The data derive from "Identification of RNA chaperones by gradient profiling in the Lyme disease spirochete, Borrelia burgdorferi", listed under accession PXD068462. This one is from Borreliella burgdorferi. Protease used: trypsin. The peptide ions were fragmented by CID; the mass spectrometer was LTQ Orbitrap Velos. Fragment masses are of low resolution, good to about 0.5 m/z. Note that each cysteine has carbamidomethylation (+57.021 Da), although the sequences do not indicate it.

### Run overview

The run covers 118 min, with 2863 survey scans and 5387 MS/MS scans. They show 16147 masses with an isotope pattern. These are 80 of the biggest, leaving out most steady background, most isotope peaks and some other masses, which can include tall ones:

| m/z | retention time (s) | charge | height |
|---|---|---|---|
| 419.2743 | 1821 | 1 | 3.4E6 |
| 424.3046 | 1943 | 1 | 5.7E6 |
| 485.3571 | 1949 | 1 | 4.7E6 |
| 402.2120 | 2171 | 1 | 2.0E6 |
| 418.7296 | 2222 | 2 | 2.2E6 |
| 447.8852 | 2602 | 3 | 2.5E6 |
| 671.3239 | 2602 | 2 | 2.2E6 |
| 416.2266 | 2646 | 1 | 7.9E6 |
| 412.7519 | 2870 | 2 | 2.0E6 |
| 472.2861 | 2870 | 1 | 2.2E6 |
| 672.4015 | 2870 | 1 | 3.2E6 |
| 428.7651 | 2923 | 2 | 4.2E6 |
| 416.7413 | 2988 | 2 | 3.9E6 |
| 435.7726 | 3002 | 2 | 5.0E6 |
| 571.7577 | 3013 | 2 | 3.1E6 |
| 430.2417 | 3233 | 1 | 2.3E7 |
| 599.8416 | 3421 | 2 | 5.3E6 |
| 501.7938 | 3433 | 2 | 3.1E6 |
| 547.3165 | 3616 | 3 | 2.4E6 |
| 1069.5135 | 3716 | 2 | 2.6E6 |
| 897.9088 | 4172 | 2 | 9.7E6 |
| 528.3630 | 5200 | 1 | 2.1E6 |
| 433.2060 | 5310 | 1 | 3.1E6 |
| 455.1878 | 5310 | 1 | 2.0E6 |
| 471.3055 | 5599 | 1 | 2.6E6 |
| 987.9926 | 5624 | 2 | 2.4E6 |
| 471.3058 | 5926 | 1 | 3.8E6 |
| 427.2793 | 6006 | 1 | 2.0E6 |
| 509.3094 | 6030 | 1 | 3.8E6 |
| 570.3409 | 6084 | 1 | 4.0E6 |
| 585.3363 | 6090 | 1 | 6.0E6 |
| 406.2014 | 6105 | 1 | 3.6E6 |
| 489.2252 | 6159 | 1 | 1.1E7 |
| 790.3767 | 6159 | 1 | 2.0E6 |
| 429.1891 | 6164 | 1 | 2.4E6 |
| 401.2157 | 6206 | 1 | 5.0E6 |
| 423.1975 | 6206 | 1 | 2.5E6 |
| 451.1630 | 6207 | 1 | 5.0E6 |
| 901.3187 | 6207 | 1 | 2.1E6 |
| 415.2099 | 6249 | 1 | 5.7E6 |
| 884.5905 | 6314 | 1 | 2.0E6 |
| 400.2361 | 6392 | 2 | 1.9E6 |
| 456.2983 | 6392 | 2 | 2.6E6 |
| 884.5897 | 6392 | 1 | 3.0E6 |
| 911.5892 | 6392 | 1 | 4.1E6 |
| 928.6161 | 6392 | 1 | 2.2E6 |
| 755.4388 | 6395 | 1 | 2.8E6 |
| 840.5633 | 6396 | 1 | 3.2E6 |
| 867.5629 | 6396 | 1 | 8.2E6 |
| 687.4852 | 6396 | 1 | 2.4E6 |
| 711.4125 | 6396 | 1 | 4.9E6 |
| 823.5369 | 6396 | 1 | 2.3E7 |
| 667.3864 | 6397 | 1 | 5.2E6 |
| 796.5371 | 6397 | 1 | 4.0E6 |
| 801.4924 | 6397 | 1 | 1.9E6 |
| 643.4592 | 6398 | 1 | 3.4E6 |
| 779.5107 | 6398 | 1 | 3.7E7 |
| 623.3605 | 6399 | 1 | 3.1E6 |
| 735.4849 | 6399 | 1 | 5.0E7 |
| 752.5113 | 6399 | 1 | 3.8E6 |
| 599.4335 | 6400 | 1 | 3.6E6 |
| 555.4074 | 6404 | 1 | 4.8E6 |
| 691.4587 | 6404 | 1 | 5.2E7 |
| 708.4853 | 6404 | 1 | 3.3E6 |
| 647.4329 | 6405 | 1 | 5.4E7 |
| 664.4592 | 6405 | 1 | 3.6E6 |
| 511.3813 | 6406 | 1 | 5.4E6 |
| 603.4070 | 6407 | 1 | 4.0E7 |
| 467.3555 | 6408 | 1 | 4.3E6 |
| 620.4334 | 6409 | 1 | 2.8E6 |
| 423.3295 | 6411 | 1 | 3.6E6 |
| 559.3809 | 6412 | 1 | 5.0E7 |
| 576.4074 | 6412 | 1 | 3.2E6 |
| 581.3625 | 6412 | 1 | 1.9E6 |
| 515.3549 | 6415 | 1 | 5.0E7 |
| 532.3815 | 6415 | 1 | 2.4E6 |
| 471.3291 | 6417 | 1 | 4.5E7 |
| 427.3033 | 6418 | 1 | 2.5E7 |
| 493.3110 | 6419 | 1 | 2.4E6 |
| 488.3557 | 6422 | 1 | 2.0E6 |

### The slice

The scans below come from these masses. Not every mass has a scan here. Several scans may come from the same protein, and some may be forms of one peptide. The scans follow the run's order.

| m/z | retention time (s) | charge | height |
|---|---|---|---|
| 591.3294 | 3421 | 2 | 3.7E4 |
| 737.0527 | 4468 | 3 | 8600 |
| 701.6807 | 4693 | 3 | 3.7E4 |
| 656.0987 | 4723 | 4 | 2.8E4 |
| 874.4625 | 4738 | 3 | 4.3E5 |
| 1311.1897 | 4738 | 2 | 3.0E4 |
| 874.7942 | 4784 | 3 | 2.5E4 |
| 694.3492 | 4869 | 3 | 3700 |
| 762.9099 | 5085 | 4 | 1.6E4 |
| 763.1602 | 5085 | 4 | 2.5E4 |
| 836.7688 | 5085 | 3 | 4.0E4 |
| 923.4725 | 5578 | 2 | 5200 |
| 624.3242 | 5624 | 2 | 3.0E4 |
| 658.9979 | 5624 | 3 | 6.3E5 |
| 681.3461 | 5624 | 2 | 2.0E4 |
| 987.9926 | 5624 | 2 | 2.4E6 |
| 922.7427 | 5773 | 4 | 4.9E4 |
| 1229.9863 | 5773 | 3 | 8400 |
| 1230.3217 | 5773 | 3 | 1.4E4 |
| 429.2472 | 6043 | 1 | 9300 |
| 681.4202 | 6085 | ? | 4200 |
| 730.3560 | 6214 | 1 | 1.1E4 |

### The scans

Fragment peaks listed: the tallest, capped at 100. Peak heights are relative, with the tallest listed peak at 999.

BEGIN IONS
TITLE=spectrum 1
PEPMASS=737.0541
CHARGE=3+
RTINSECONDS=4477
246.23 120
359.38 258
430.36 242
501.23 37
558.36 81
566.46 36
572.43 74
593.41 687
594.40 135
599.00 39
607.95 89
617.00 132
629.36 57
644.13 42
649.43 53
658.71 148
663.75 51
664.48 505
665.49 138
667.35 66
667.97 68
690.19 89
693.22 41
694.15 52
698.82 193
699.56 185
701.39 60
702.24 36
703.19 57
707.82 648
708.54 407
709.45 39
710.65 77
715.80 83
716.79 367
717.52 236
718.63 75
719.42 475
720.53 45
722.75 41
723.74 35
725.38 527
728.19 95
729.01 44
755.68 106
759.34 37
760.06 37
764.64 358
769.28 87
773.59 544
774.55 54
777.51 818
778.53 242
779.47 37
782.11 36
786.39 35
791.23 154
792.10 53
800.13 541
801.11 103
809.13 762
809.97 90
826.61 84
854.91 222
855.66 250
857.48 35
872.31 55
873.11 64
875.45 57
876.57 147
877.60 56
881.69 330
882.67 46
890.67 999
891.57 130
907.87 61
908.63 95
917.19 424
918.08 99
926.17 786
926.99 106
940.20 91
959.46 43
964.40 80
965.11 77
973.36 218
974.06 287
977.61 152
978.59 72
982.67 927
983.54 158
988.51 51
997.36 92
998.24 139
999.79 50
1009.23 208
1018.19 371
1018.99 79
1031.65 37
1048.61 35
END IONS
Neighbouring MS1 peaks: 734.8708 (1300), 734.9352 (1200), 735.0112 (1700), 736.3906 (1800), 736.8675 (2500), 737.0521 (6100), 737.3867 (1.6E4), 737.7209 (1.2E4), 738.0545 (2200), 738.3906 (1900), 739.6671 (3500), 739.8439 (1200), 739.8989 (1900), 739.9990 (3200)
Sequences that fit:
- KTNDVAGDGTTTATVLAYAIAR: 0.99
From: Chaperonin GroEL (groEL, P0C923)
Peak labels:
mz,ion
246.23,y2
359.38,y3
430.36,y4
558.36,b5
593.41,y5
594.40,y5 M+1
607.95,b13-H2O 2+
617.00,b13 2+ or y12-H2O 2+
629.36,b6
664.48,y6
665.49,y6 M+1
716.79,b15 2+
764.64,b16-H2O 2+
773.59,b16 2+
777.51,y7
778.53,y7 M+1
791.23,y16 2+
800.13,b17-H2O 2+
809.13,b17 2+
826.61,y17 2+
876.57,y8
877.60,y8 M+1
881.69,b18-H2O 2+
890.67,b18 2+
917.19,b19-H2O 2+
926.17,b19 2+
959.46,b10
977.61,y9
978.59,y9 M+1
982.67,b20 2+
1009.23,b21-H2O 2+
1018.19,b21 2+
1031.65,y10-NH3
1048.61,y10

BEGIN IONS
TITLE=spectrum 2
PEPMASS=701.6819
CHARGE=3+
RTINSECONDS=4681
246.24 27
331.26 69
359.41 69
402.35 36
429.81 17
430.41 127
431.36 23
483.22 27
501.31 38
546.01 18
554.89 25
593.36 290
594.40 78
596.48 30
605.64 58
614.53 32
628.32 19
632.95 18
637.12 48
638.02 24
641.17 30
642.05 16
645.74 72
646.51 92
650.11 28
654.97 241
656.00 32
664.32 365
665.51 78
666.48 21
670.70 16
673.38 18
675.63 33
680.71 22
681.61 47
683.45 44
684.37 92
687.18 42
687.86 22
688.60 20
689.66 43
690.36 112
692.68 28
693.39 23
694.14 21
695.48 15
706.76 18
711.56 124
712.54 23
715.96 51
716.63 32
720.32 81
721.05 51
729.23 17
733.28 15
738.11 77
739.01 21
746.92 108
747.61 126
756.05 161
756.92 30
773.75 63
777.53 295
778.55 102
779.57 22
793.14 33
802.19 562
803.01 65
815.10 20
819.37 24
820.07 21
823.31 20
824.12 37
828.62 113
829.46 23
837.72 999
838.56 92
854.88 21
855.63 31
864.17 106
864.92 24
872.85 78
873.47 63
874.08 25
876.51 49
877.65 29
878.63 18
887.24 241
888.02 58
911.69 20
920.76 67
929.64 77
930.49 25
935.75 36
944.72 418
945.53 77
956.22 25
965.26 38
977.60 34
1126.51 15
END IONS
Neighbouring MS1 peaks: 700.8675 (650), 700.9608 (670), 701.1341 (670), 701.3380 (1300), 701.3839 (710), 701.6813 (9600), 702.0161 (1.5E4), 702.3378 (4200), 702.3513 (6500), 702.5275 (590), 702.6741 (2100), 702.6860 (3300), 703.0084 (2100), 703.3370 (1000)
Sequences that fit: no reliable match

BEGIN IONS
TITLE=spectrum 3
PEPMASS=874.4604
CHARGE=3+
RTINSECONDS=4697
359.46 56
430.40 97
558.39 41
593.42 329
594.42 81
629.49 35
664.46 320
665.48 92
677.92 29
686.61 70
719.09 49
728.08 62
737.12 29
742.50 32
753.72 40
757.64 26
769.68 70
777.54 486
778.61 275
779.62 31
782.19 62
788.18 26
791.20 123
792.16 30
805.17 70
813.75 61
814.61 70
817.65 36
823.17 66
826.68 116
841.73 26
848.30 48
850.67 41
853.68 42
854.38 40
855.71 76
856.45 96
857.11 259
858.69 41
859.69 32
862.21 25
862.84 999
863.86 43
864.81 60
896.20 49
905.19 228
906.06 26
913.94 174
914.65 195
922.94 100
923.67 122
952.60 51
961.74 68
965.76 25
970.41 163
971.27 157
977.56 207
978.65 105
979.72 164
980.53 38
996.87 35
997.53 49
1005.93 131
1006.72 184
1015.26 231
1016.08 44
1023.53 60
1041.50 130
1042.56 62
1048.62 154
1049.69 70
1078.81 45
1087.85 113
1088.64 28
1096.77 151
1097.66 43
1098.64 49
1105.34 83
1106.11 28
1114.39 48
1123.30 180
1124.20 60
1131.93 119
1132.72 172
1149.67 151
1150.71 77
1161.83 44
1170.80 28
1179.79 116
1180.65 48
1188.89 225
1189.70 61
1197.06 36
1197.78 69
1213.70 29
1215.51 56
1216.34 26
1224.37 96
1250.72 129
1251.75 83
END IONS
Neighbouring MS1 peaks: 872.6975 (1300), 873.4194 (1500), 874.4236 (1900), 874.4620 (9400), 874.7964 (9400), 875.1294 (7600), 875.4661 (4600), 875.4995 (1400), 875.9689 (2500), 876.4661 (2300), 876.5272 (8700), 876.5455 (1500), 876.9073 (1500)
Against scan 1, this peptide measures about 412.22 Da heavier. The peaks in common include scan 1's y4, y5, y6, y7, y9, y10, y16 2+ and y17 2+. Moved by the same mass, divided by the ion's charge: that scan's b6 to 1041.50 (b10 here), b15 2+ to 922.94 (b19 2+ here), b16 2+ to 979.72 (b20 2+ here), b17 2+ to 1015.26 (b21 2+ here), b18 2+ to 1096.77 (b22 2+ here).
Sequences that fit:
- EVAIKTNDVAGDGTTTATVLAYAIAR: 0.99
From: Chaperonin GroEL (groEL, P0C923)
Peak labels:
mz,ion
430.40,y4
593.42,y5
594.42,y5 M+1
664.46,y6
665.48,y6 M+1
777.54,y7
778.61,y7 M+1
791.20,y16 2+
826.68,y17 2+
913.94,b19-H2O 2+
922.94,b19 2+
970.41,b9 or b20-H2O 2+
977.56,y9
978.65,y9 M+1
979.72,b20 2+
1015.26,b21 2+
1023.53,b10-H2O
1041.50,b10
1042.56,b10 M+1
1048.62,y10
1049.69,y10 M+1
1096.77,b22 2+
1098.64,b11
1105.34,y22 2+
1123.30,b23-H2O 2+
1149.67,y11
1150.71,y11 M+1
1179.79,b24-H2O 2+
1213.70,b12
1224.37,b25 2+
1250.72,y12
1251.75,y12 M+1

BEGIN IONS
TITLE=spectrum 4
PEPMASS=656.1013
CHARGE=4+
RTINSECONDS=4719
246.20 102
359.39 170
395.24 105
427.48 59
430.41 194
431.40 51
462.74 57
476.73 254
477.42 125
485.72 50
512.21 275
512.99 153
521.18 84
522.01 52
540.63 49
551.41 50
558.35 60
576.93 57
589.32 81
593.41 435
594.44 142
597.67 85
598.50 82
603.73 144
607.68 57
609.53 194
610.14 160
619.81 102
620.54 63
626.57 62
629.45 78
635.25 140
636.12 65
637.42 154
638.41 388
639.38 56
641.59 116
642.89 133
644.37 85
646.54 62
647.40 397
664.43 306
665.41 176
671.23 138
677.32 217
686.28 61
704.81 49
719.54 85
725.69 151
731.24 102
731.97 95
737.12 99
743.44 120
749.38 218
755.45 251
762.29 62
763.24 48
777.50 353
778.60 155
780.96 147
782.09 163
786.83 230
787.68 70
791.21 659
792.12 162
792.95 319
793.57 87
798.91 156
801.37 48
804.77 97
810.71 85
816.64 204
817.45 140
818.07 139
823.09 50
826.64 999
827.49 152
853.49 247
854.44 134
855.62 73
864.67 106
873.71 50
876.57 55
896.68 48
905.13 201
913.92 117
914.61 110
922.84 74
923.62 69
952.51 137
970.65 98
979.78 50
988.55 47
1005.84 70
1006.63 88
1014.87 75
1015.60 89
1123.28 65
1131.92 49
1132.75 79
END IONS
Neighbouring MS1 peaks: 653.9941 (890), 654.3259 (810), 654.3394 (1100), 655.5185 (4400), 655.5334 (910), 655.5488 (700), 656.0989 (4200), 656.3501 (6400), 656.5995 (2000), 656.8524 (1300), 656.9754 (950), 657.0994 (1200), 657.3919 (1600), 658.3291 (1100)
The same neutral mass as scan 3, at another charge and at about the same time. Shared peaks include that scan's b20 2+, y4, y5, y6, y7, y16 2+ and y17 2+.
Sequences that fit:
- EVAIKTNDVAGDGTTTATVLAYAIAR: 0.99
From: Chaperonin GroEL (groEL, P0C923)
Peak labels:
mz,ion
246.20,y2
359.39,y3
395.24,b4-H2O
430.41,y4
431.40,y4 M+1
593.41,y5
594.44,y5 M+1
647.40,y6-NH3
664.43,y6
665.41,y6 M+1
737.12,b15 2+ or y22 3+
777.50,y7
778.60,y7 M+1
791.21,y16 2+
823.09,b17 2+
826.64,y17 2+
853.49,b8-H2O
864.67,b18-H2O 2+
873.71,b18 2+
876.57,y8
970.65,b9 or b20-H2O 2+
979.78,b20 2+

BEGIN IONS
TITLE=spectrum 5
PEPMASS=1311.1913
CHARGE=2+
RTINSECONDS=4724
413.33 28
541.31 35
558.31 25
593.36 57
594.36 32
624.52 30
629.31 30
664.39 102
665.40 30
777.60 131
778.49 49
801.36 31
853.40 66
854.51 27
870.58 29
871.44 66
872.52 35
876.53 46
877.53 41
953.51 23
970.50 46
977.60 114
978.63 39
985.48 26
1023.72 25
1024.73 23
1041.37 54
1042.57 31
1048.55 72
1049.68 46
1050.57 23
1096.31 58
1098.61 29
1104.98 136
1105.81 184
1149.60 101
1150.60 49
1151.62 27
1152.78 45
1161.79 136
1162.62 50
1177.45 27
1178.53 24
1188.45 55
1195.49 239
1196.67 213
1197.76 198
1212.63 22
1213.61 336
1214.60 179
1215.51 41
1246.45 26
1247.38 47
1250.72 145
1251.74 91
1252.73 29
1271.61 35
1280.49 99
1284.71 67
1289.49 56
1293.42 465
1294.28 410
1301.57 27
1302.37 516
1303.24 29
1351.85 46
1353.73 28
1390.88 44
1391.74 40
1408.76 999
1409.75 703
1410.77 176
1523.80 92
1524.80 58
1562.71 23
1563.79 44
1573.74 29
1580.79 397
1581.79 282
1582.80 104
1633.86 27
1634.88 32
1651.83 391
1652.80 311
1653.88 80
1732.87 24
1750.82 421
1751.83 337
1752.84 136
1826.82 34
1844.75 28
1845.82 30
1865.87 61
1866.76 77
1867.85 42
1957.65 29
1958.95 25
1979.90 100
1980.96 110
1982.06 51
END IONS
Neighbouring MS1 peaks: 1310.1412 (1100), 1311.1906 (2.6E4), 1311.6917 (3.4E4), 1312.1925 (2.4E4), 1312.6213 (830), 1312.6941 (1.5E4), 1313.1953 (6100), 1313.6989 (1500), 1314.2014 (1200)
Same neutral mass as scan 4, in a different charge state and at about the same time. Recurring here: that scan's y5, y6, y7 and y8.
Sequences that fit:
- EVAIKTNDVAGDGTTTATVLAYAIAR: 0.99
From: Chaperonin GroEL (groEL, P0C923)
Peak labels:
mz,ion
541.31,b5
593.36,y5
664.39,y6
665.40,y6 M+1
777.60,y7
778.49,y7 M+1
853.40,b8-H2O
871.44,b8
872.52,b8 M+1
876.53,y8
953.51,b9-NH3
970.50,b9
977.60,y9
978.63,y9 M+1
1048.55,y10
1049.68,y10 M+1
1098.61,b11
1104.98,y22 2+
1149.60,y11
1150.60,y11 M+1
1161.79,y23 2+
1195.49,b12-H2O
1213.61,b12
1214.60,b12 M+1
1250.72,y12
1251.74,y12 M+1
1302.37,precursor-H2O 2+
1351.85,y13
1353.73,b14-H2O
1408.76,y14
1409.75,y14 M+1
1523.80,y15
1524.80,y15 M+1
1563.79,y16-NH3
1573.74,b16
1580.79,y16
1581.79,y16 M+1
1633.86,y17-H2O
1634.88,y17-NH3
1651.83,y17
1652.80,y17 M+1
1732.87,y18-H2O
1750.82,y18
1751.83,y18 M+1
1826.82,b19-H2O
1865.87,y19
1866.76,y19 M+1
1979.90,y20
1980.96,y20 M+1

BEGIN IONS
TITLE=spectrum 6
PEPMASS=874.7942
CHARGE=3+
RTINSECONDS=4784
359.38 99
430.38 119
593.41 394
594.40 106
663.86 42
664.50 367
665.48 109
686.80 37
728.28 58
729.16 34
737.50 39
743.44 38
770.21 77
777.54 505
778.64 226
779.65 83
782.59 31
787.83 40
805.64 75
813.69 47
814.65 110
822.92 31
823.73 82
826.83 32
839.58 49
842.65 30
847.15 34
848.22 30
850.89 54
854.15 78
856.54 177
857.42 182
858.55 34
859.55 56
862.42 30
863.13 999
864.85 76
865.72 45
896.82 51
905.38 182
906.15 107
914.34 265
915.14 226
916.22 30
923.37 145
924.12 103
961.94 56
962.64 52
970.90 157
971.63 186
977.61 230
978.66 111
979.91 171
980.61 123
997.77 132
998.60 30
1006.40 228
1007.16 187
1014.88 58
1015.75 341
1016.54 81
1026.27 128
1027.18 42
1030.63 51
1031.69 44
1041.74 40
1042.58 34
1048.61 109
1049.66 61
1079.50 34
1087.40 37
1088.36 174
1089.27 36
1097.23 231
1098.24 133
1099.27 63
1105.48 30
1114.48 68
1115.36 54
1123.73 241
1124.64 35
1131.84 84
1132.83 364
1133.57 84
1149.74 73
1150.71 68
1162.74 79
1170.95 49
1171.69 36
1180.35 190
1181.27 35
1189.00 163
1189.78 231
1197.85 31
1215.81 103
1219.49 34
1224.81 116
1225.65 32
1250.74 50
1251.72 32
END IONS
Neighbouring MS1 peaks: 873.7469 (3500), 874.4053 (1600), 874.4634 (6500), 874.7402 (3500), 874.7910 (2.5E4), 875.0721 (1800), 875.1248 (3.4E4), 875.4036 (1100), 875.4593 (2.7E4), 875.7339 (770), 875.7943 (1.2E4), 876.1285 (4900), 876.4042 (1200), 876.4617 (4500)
Against scan 4, the neutral mass is about 0.98 Da heavier. The peaks in common include scan 4's y3, y4, y5, y6 and y7.
Sequences that fit:
- EVAIKTN[Deamidated]DVAGDGTTTATVLAYAIAR: 0.90
From: Chaperonin GroEL (groEL, P0C923)
Peak labels:
mz,ion
359.38,y3
430.38,y4
593.41,y5
594.40,y5 M+1
664.50,y6
665.48,y6 M+1
777.54,y7
778.64,y7 M+1
814.65,b17-H2O 2+
823.73,b17 2+
859.55,y8-NH3
923.37,b19 2+
977.61,y9
978.66,y9 M+1
1015.75,b21 2+
1030.63,y10-H2O
1041.74,y21 2+
1048.61,y10
1049.66,y10 M+1
1123.73,b23-H2O 2+
1132.83,b23 2+
1149.74,y11
1180.35,b24-H2O 2+
1197.85,y24 2+
1215.81,b25-H2O 2+
1224.81,b25 2+
1250.74,y12
1251.72,y12 M+1

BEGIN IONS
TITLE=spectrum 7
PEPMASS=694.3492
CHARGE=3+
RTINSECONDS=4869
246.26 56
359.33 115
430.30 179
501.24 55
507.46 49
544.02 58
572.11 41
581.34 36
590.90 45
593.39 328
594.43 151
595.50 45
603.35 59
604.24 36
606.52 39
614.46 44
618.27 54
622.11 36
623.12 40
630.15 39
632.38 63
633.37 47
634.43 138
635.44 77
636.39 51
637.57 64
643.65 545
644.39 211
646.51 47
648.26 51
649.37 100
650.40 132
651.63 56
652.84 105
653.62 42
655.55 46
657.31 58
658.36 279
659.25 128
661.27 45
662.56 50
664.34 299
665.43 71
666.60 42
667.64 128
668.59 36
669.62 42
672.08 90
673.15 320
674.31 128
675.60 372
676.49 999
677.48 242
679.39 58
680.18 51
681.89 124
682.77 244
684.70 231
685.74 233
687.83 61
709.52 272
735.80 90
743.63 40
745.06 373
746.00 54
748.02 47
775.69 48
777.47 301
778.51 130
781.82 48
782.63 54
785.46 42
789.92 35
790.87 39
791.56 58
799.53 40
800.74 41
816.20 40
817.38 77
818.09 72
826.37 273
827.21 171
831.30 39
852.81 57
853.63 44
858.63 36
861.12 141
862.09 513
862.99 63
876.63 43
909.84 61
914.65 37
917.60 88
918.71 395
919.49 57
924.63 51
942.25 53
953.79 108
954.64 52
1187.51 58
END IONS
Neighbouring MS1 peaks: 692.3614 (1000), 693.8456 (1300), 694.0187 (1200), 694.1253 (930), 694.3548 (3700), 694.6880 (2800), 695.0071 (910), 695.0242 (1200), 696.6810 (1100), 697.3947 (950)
Compared with scan 1, this peptide measures about 128.11 Da lighter. The peaks in common include scan 1's y2, y3, y4, y5, y6, y7 and y8. Shifted by that mass, divided by the ion's charge: scan 1's b6 to 501.24 (b5 here), b10 to 831.30 (b9 here), b15 2+ to 652.84 (b14 2+ here), b16 2+ to 709.52 (b15 2+ here), b17 2+ to 745.06 (b16 2+ here).
Sequences that fit:
- TNDVAGDGTTTATVLAYAIAR: 0.90
From: Chaperonin GroEL (groEL, P0C923)
Peak labels:
mz,ion
246.26,y2
359.33,y3
430.30,y4
501.24,b5
593.39,y5
594.43,y5 M+1
652.84,b14 2+
664.34,y6
665.43,y6 M+1
673.15,b7
674.31,b7 M+1
676.49,y13 2+
709.52,b15 2+
735.80,b16-H2O 2+
745.06,b16 2+
777.47,y7
778.51,y7 M+1
826.37,b17 2+ or y17 2+
831.30,b9
862.09,b18 2+
876.63,y8
918.71,b19 2+
953.79,b20 2+
1187.51,b13-H2O

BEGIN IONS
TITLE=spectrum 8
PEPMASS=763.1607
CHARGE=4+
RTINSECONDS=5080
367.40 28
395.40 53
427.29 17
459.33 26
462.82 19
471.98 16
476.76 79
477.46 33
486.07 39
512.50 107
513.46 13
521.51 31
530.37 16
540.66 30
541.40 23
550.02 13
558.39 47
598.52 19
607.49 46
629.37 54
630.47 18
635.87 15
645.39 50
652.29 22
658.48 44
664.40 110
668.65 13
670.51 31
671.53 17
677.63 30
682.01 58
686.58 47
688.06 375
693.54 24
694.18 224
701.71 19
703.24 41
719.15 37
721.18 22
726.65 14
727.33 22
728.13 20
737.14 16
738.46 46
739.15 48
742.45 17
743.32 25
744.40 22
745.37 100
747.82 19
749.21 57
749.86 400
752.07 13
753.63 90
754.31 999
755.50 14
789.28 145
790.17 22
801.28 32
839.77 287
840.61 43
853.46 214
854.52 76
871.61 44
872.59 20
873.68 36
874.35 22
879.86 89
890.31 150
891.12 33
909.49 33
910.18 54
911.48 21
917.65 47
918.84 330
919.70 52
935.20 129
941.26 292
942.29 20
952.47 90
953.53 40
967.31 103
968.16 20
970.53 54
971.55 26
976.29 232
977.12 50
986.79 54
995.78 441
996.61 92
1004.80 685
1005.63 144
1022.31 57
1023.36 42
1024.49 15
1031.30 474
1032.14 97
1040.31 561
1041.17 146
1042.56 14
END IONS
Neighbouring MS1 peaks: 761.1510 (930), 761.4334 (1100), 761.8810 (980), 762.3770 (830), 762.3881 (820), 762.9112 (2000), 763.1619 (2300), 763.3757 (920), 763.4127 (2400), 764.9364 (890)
Sequences that fit:
- EVAIKTNDVAGDGTTTATVLAYAIAREGLK as its M+1 isotope: 0.98
From: Chaperonin GroEL (groEL, P0C923)
Peak labels:
mz,ion
541.40,b5
789.28,y15 2+
839.77,y16 2+
853.46,b8-H2O
879.86,y26 3+
890.31,y17 2+
918.84,y18 2+
952.47,b9-H2O
970.53,b9
971.55,b9 M+1
976.29,y19 2+
1004.80,y20 2+
1040.31,y21 2+

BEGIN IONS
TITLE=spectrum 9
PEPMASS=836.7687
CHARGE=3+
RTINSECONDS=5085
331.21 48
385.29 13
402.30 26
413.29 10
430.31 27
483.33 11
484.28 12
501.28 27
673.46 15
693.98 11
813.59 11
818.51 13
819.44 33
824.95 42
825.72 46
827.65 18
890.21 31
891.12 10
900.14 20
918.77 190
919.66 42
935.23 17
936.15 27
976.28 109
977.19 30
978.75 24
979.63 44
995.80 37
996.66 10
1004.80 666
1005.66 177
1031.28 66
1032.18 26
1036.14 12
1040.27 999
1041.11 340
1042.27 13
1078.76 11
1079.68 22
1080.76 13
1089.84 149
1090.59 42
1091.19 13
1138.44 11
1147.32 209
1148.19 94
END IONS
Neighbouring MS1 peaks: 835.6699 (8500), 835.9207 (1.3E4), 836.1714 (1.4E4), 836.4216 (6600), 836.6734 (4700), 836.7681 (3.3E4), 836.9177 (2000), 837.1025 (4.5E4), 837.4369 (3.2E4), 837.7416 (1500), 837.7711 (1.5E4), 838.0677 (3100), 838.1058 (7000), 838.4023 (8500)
Sequences that fit:
- TNDVAGDGTTTATVLAYAIAREGLK: 0.90
From: Chaperonin GroEL (groEL, P0C923)
Peak labels:
mz,ion
331.21,b3
402.30,a4
430.31,b4
501.28,b5
890.21,y17 2+
918.77,y18 2+ or b19 2+
976.28,y19 2+
995.80,y20-H2O 2+
1004.80,y20 2+
1031.28,y21-H2O 2+
1040.27,y21 2+
1089.84,y22 2+
1147.32,y23 2+

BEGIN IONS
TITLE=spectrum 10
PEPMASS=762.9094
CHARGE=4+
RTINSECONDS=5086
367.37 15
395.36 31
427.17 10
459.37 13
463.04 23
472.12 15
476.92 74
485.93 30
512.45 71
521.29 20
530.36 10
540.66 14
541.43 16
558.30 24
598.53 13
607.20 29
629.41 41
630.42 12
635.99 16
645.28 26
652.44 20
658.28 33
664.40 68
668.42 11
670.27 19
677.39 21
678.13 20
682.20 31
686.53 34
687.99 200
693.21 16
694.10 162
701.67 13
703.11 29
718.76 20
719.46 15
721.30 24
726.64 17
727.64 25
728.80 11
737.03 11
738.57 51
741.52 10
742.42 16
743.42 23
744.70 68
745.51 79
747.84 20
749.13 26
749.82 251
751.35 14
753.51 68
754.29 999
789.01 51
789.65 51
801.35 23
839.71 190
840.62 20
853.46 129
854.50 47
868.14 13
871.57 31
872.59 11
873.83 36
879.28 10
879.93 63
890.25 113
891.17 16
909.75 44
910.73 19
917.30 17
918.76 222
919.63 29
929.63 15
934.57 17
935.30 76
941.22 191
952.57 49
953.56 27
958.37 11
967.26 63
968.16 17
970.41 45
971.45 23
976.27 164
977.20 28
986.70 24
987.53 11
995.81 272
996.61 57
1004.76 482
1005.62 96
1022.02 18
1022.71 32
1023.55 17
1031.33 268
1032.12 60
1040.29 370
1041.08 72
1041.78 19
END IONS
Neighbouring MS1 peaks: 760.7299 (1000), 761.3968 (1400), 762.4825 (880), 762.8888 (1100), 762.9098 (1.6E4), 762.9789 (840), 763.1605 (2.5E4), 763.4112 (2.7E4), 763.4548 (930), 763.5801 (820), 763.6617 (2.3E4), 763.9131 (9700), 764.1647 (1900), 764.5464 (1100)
Relative to scan 9, this peptide measures about 540.32 Da heavier. Shared peaks include that scan's y17 2+, y19 2+, y20 2+ and y21 2+. Shifted by that mass: that scan's b3 to 871.57 (b8 here).
Sequences that fit:
- EVAIKTNDVAGDGTTTATVLAYAIAREGLK: 0.99
From: Chaperonin GroEL (groEL, P0C923)
Peak labels:
mz,ion
694.10,y21 3+ or y13-H2O 2+
789.01,y15 2+
839.71,y16 2+
853.46,b8-H2O
871.57,b8
872.59,b8 M+1
890.25,y17 2+
918.76,y18 2+
941.22,y28 3+
976.27,y19 2+
995.81,y20-H2O 2+
1004.76,y20 2+
1031.33,y21-H2O 2+
1040.29,y21 2+

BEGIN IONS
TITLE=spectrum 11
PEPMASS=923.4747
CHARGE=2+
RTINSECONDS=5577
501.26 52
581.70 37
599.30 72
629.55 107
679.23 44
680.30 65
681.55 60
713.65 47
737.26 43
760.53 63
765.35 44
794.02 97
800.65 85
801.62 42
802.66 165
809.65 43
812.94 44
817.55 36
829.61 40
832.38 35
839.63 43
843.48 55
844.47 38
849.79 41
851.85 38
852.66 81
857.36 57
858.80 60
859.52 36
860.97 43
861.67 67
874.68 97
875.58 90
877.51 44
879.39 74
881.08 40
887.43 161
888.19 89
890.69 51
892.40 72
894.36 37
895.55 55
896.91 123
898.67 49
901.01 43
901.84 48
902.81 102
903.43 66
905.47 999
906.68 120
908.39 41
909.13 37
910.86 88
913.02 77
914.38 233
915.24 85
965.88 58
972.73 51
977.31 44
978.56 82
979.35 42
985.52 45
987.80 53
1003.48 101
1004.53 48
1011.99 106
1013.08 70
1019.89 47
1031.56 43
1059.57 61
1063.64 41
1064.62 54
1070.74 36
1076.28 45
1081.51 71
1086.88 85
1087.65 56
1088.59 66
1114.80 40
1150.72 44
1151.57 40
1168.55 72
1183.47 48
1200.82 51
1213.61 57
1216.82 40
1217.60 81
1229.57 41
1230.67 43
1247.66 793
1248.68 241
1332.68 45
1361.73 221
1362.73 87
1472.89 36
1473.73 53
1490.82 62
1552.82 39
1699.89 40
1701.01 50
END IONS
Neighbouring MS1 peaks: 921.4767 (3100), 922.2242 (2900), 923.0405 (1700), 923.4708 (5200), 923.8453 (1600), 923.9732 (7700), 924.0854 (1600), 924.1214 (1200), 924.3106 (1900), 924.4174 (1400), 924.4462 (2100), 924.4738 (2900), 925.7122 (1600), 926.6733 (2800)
Sequences that fit:
- IELENPFENMGAQLLK: 0.99
From: Chaperonin GroEL (groEL, P0C923)
Peak labels:
mz,ion
501.26,y4
599.30,b5
629.55,y6
679.23,b6-NH3
760.53,y7
802.66,y14 2+
843.48,b7
844.47,b7 M+1
874.68,y8
914.38,precursor-H2O 2+
985.52,y9-H2O
1003.48,y9
1004.53,y9 M+1
1150.72,y10
1217.60,b10
1230.67,y11-NH3
1247.66,y11
1248.68,y11 M+1
1361.73,y12
1362.73,y12 M+1
1490.82,y13
1699.89,b15
1701.01,b15 M+1

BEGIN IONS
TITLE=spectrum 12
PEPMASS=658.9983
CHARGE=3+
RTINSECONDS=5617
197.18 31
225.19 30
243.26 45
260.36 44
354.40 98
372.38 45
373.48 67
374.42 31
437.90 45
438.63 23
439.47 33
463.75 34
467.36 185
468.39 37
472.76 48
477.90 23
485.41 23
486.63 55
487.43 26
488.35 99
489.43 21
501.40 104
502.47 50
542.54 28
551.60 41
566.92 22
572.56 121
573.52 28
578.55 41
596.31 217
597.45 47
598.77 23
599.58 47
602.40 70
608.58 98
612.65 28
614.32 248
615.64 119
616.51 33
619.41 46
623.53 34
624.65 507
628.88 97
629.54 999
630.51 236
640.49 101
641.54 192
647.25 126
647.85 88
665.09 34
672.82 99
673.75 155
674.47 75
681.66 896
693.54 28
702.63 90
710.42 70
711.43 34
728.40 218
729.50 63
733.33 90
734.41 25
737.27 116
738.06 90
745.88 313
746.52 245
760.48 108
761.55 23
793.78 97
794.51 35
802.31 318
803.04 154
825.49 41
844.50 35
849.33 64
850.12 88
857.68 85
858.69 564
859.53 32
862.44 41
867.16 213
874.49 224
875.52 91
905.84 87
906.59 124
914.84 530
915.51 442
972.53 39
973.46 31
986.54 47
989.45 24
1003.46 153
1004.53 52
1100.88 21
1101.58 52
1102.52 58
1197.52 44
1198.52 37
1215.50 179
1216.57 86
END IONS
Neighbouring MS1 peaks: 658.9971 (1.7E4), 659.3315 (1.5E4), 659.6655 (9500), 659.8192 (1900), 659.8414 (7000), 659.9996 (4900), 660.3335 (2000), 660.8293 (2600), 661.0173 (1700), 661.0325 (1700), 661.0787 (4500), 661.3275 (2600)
Against scan 11, this peptide measures about 129.04 Da heavier. Recurring here: scan 11's y4, y6, y7, y8 and y9. Moved by the same mass, divided by the ion's charge: scan 11's b5 to 728.40 (b6 here), b7 to 972.53 (b8 here), y14 2+ to 867.16 (y15 2+ here).
Sequences that fit:
- EIELENPFENMGAQLLK: 0.99
From: Chaperonin GroEL (groEL, P0C923)
Peak labels:
mz,ion
225.19,b2-H2O
437.90,y8 2+
467.36,b4-H2O
468.39,b4-H2O M+1
485.41,b4
501.40,y4
572.56,y5
573.52,y5 M+1
596.31,b5-H2O
597.45,b5-H2O M+1
608.58,b10 2+
614.32,b5
624.65,y11 2+
629.54,y6
630.51,y6 M+1
673.75,b11 2+
681.66,y12 2+
702.63,b12 2+
710.42,b6-H2O
711.43,b6-H2O M+1
728.40,b6
729.50,b6 M+1
745.88,y13 2+
760.48,y7
761.55,y7 M+1
802.31,y14 2+ or b14 2+
825.49,b7
858.69,b15 2+
867.16,y15 2+
874.49,y8
875.52,y8 M+1
914.84,b16 2+
972.53,b8
973.46,b8 M+1
1003.46,y9
1004.53,y9 M+1
1101.58,b9
1215.50,b10
1216.57,b10 M+1

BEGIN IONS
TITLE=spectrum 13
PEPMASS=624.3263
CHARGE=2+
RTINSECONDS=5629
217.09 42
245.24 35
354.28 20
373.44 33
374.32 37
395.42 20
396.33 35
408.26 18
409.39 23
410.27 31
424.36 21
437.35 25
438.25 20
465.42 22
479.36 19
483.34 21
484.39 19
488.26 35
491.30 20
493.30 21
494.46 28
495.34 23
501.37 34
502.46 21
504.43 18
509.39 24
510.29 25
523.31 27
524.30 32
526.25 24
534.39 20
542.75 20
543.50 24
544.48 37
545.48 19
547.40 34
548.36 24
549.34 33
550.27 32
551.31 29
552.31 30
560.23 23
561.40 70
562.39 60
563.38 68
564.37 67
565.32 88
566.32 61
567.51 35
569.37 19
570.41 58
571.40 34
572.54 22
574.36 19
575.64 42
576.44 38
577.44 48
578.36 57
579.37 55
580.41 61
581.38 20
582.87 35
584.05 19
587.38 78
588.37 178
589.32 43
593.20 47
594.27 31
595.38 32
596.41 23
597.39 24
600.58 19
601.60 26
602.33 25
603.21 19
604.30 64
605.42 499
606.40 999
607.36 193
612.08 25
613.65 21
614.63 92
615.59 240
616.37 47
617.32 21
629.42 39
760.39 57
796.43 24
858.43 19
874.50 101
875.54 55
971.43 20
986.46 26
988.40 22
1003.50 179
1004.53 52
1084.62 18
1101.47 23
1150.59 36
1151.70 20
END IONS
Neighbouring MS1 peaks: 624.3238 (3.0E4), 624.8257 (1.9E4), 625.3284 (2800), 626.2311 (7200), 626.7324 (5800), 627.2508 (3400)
Relative to scan 11, this peptide measures about 598.30 Da lighter. Recurring here: that scan's y4, y6, y7, y8, y9 and y10. Shifted by that mass: that scan's b7 to 245.24 (b2 here), b15 to 1101.47 (b10 here).
Sequences that fit:
- PFENMGAQLLK: 0.99
From: Chaperonin GroEL (groEL, P0C923)
Peak labels:
mz,ion
217.09,a2
245.24,b2
374.32,b3
483.34,y4-H2O
488.26,b4
501.37,y4
602.33,b5-NH3
615.59,precursor-H2O 2+
629.42,y6
760.39,y7
874.50,y8
971.43,b9-NH3
986.46,y9-NH3
988.40,b9
1003.50,y9
1004.53,y9 M+1
1101.47,b10
1150.59,y10
1151.70,y10 M+1

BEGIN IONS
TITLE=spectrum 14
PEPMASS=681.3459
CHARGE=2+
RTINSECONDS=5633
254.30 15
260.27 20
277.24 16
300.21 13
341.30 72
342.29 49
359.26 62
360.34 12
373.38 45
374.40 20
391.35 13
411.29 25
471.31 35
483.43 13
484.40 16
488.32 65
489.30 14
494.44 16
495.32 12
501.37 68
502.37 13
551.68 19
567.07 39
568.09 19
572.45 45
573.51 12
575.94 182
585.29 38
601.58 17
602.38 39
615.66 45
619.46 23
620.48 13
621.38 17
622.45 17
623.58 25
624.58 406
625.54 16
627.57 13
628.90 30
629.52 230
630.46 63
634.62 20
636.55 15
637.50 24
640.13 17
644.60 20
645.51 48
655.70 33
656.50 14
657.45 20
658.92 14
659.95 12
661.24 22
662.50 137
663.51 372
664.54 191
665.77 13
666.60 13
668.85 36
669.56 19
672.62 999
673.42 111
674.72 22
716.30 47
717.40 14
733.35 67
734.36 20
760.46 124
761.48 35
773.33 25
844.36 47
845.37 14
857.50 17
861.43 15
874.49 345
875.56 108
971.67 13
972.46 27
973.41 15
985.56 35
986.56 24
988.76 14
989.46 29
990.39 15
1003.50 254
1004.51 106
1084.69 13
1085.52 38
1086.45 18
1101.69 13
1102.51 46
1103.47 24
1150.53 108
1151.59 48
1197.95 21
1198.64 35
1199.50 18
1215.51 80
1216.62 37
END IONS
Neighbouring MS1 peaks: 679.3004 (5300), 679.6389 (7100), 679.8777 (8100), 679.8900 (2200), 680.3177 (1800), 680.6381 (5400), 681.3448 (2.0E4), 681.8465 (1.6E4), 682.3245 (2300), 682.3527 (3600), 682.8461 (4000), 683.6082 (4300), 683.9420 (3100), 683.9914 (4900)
Compared with scan 13, the neutral mass is about 114.04 Da heavier. The two peak together, so the shorter may have broken off the longer in the ion source. Shared peaks include scan 13's y4, y6, y7, y8, y9 and y10. Shifted by that mass: that scan's b2 to 359.26 (b3 here), b3 to 488.32 (b4 here), b4 to 602.38 (b5 here), b9 to 1102.51 (b10 here), b10 to 1215.51 (b11 here).
Sequences that fit:
- NPFENMGAQLLK: 0.99
From: Chaperonin GroEL (groEL, P0C923)
Peak labels:
mz,ion
341.30,b3-H2O
359.26,b3
360.34,b3 M+1
373.38,y3
471.31,b4-NH3
488.32,b4
489.30,b4 M+1
501.37,y4
502.37,y4 M+1
572.45,y5
573.51,y5 M+1
575.94,y10 2+
585.29,b5-NH3
602.38,b5
624.58,y11 2+
629.52,y6
630.46,y6 M+1
672.62,precursor-H2O 2+
716.30,b6-NH3
717.40,b6-NH3 M+1
733.35,b6
734.36,b6 M+1
760.46,y7
761.48,y7 M+1
773.33,b7-NH3
844.36,b8-NH3
845.37,b8-NH3 M+1
874.49,y8
875.56,y8 M+1
972.46,b9-NH3
973.41,b9-NH3 M+1
985.56,y9-H2O
989.46,b9
990.39,b9 M+1
1003.50,y9
1004.51,y9 M+1
1085.52,b10-NH3
1086.45,b10-NH3 M+1
1102.51,b10
1103.47,b10 M+1
1150.53,y10
1151.59,y10 M+1
1198.64,b11-NH3
1199.50,b11-NH3 M+1
1215.51,b11
1216.62,b11 M+1

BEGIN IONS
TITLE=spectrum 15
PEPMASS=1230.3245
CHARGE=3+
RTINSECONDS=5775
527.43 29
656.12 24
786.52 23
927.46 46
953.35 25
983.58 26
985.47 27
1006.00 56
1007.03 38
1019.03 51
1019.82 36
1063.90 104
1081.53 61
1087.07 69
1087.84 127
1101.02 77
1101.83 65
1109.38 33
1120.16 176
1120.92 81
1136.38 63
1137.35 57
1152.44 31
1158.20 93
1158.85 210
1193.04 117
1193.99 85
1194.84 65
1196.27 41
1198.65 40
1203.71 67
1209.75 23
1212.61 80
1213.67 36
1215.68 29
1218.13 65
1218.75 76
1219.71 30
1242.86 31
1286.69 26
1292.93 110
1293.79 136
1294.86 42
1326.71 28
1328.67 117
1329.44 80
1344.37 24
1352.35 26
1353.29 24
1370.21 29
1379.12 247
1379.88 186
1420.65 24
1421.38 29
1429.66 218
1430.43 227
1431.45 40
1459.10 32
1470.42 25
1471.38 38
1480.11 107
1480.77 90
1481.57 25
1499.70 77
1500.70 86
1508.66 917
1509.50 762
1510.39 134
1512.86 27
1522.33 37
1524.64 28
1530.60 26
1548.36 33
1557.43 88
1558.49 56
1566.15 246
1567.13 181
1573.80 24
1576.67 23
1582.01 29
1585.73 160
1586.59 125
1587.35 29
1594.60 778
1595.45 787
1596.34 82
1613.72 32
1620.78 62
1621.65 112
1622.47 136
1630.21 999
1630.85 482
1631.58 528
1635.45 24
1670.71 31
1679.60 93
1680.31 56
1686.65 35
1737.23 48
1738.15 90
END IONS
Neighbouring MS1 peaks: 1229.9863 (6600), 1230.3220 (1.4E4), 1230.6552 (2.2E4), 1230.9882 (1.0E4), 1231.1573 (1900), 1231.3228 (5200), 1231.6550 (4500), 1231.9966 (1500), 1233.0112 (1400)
Sequences that fit:
- TNDVAGDGTTTATVLAYAIAREGLKNVSSGINPIGIK as its M+1 isotope: 0.70
- TNDVAGDGTTTATVLAYAIAREGLKN[Deamidated]VSSGINPIGIK: 0.20
- TN[Deamidated]DVAGDGTTTATVLAYAIAREGLKNVSSGINPIGIK: 0.05
Either deamidation, or the instrument picked a heavier isotope.
From: Chaperonin GroEL (groEL, P0C923)
Peak labels (best match):
mz,ion
527.43,y5
983.58,y19 2+
985.47,y10
1087.84,b22-H2O 2+
1120.16,y34 3+
1136.38,y22 2+
1193.04,y23 2+
1198.65,y12
1292.93,y25 2+
1293.79,b26-H2O 2+
1326.71,y13
1328.67,y26 2+
1352.35,b27 2+
1379.12,y27 2+
1429.66,y28 2+
1430.43,b29-H2O 2+
1480.11,y29 2+
1508.66,y30 2+
1566.15,y31 2+
1594.60,y32 2+
1630.21,y33 2+ or b33 2+
1679.60,y34 2+

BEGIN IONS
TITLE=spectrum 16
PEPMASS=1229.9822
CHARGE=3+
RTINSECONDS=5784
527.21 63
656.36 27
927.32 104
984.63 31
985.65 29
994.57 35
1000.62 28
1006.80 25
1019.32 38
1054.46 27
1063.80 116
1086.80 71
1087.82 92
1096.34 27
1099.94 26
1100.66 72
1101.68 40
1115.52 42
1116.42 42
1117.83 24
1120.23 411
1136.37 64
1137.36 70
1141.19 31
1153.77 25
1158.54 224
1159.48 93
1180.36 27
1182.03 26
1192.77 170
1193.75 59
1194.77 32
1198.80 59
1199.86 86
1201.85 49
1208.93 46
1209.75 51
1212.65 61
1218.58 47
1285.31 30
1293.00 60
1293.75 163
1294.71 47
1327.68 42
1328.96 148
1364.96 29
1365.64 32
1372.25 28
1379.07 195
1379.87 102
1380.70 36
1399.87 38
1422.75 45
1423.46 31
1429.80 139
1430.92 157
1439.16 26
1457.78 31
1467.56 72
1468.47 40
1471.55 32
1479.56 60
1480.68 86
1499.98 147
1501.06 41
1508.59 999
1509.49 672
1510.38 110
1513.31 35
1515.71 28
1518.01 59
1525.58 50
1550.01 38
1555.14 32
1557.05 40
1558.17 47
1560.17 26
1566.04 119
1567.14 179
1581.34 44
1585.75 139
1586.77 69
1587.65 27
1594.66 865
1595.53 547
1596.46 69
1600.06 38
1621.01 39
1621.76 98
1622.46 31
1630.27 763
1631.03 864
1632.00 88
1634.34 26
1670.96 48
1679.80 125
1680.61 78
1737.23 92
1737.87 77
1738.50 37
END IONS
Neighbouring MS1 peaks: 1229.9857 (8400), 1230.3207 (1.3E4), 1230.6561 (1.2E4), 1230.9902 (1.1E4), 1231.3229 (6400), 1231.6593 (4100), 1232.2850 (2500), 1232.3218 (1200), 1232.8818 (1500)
Relative to scan 9, this peptide measures about 1179.64 Da heavier. Moved by the same mass, divided by the ion's charge: that scan's y19 2+ to 1566.04 (y31 2+ here), y20 2+ to 1594.66 (y32 2+ here), y22 2+ to 1679.80 (y34 2+ here), y23 2+ to 1737.23 (y35 2+ here).
Sequences that fit:
- TNDVAGDGTTTATVLAYAIAREGLKNVSSGINPIGIK: 0.90
From: Chaperonin GroEL (groEL, P0C923)
Peak labels:
mz,ion
527.21,y5
927.32,y18 2+
1019.32,y20 2+
1087.82,b22-H2O 2+
1100.66,y21 2+
1120.23,y34 3+
1136.37,y22 2+
1158.54,y35 3+
1192.77,y23 2+
1198.80,y12
1293.75,b26-H2O 2+
1379.07,y27 2+
1429.80,y28 2+
1508.59,y30 2+
1566.04,y31 2+
1581.34,b32 2+
1585.75,y32-H2O 2+ or y32-NH3 2+
1594.66,y32 2+
1630.27,y33 2+ or b33 2+
1679.80,y34 2+
1737.23,y35 2+

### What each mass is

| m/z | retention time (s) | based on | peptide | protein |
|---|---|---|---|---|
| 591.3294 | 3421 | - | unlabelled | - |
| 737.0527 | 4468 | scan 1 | KTNDVAGDGTTTATVLAYAIAR | groEL |
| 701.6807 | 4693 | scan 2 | unlabelled | - |
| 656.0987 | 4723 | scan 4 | EVAIKTNDVAGDGTTTATVLAYAIAR | groEL |
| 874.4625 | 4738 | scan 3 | EVAIKTNDVAGDGTTTATVLAYAIAR | groEL |
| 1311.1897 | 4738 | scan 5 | EVAIKTNDVAGDGTTTATVLAYAIAR | groEL |
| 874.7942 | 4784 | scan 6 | EVAIKTN[Deamidated]DVAGDGTTTATVLAYAIAR | groEL |
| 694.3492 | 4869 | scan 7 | TNDVAGDGTTTATVLAYAIAR | groEL |
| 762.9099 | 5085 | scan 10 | EVAIKTNDVAGDGTTTATVLAYAIAREGLK | groEL |
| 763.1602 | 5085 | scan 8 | EVAIKTNDVAGDGTTTATVLAYAIAREGLK as its M+1 isotope | groEL |
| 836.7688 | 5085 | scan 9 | TNDVAGDGTTTATVLAYAIAREGLK | groEL |
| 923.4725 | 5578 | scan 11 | IELENPFENMGAQLLK | groEL |
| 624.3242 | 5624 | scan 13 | PFENMGAQLLK | groEL |
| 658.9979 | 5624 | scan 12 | EIELENPFENMGAQLLK | groEL |
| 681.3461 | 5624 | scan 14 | NPFENMGAQLLK | groEL |
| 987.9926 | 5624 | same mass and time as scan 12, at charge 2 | EIELENPFENMGAQLLK | groEL |
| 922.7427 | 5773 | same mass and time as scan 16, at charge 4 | TNDVAGDGTTTATVLAYAIAREGLKNVSSGINPIGIK | groEL |
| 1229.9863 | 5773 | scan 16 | TNDVAGDGTTTATVLAYAIAREGLKNVSSGINPIGIK | groEL |
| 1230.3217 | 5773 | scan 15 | TNDVAGDGTTTATVLAYAIAREGLKNVSSGINPIGIK as its M+1 isotope (uncertain) | groEL |
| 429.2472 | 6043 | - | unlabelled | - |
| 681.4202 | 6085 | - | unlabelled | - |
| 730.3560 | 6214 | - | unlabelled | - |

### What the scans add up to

- Scans 1, 3, 4, 5, 6, 7, 8, 9, 10, 11, 12, 13, 14, 15 and 16: 10 peptides of Chaperonin GroEL (groEL, P0C923). These scans cover residues 58-116 of its 545 residues.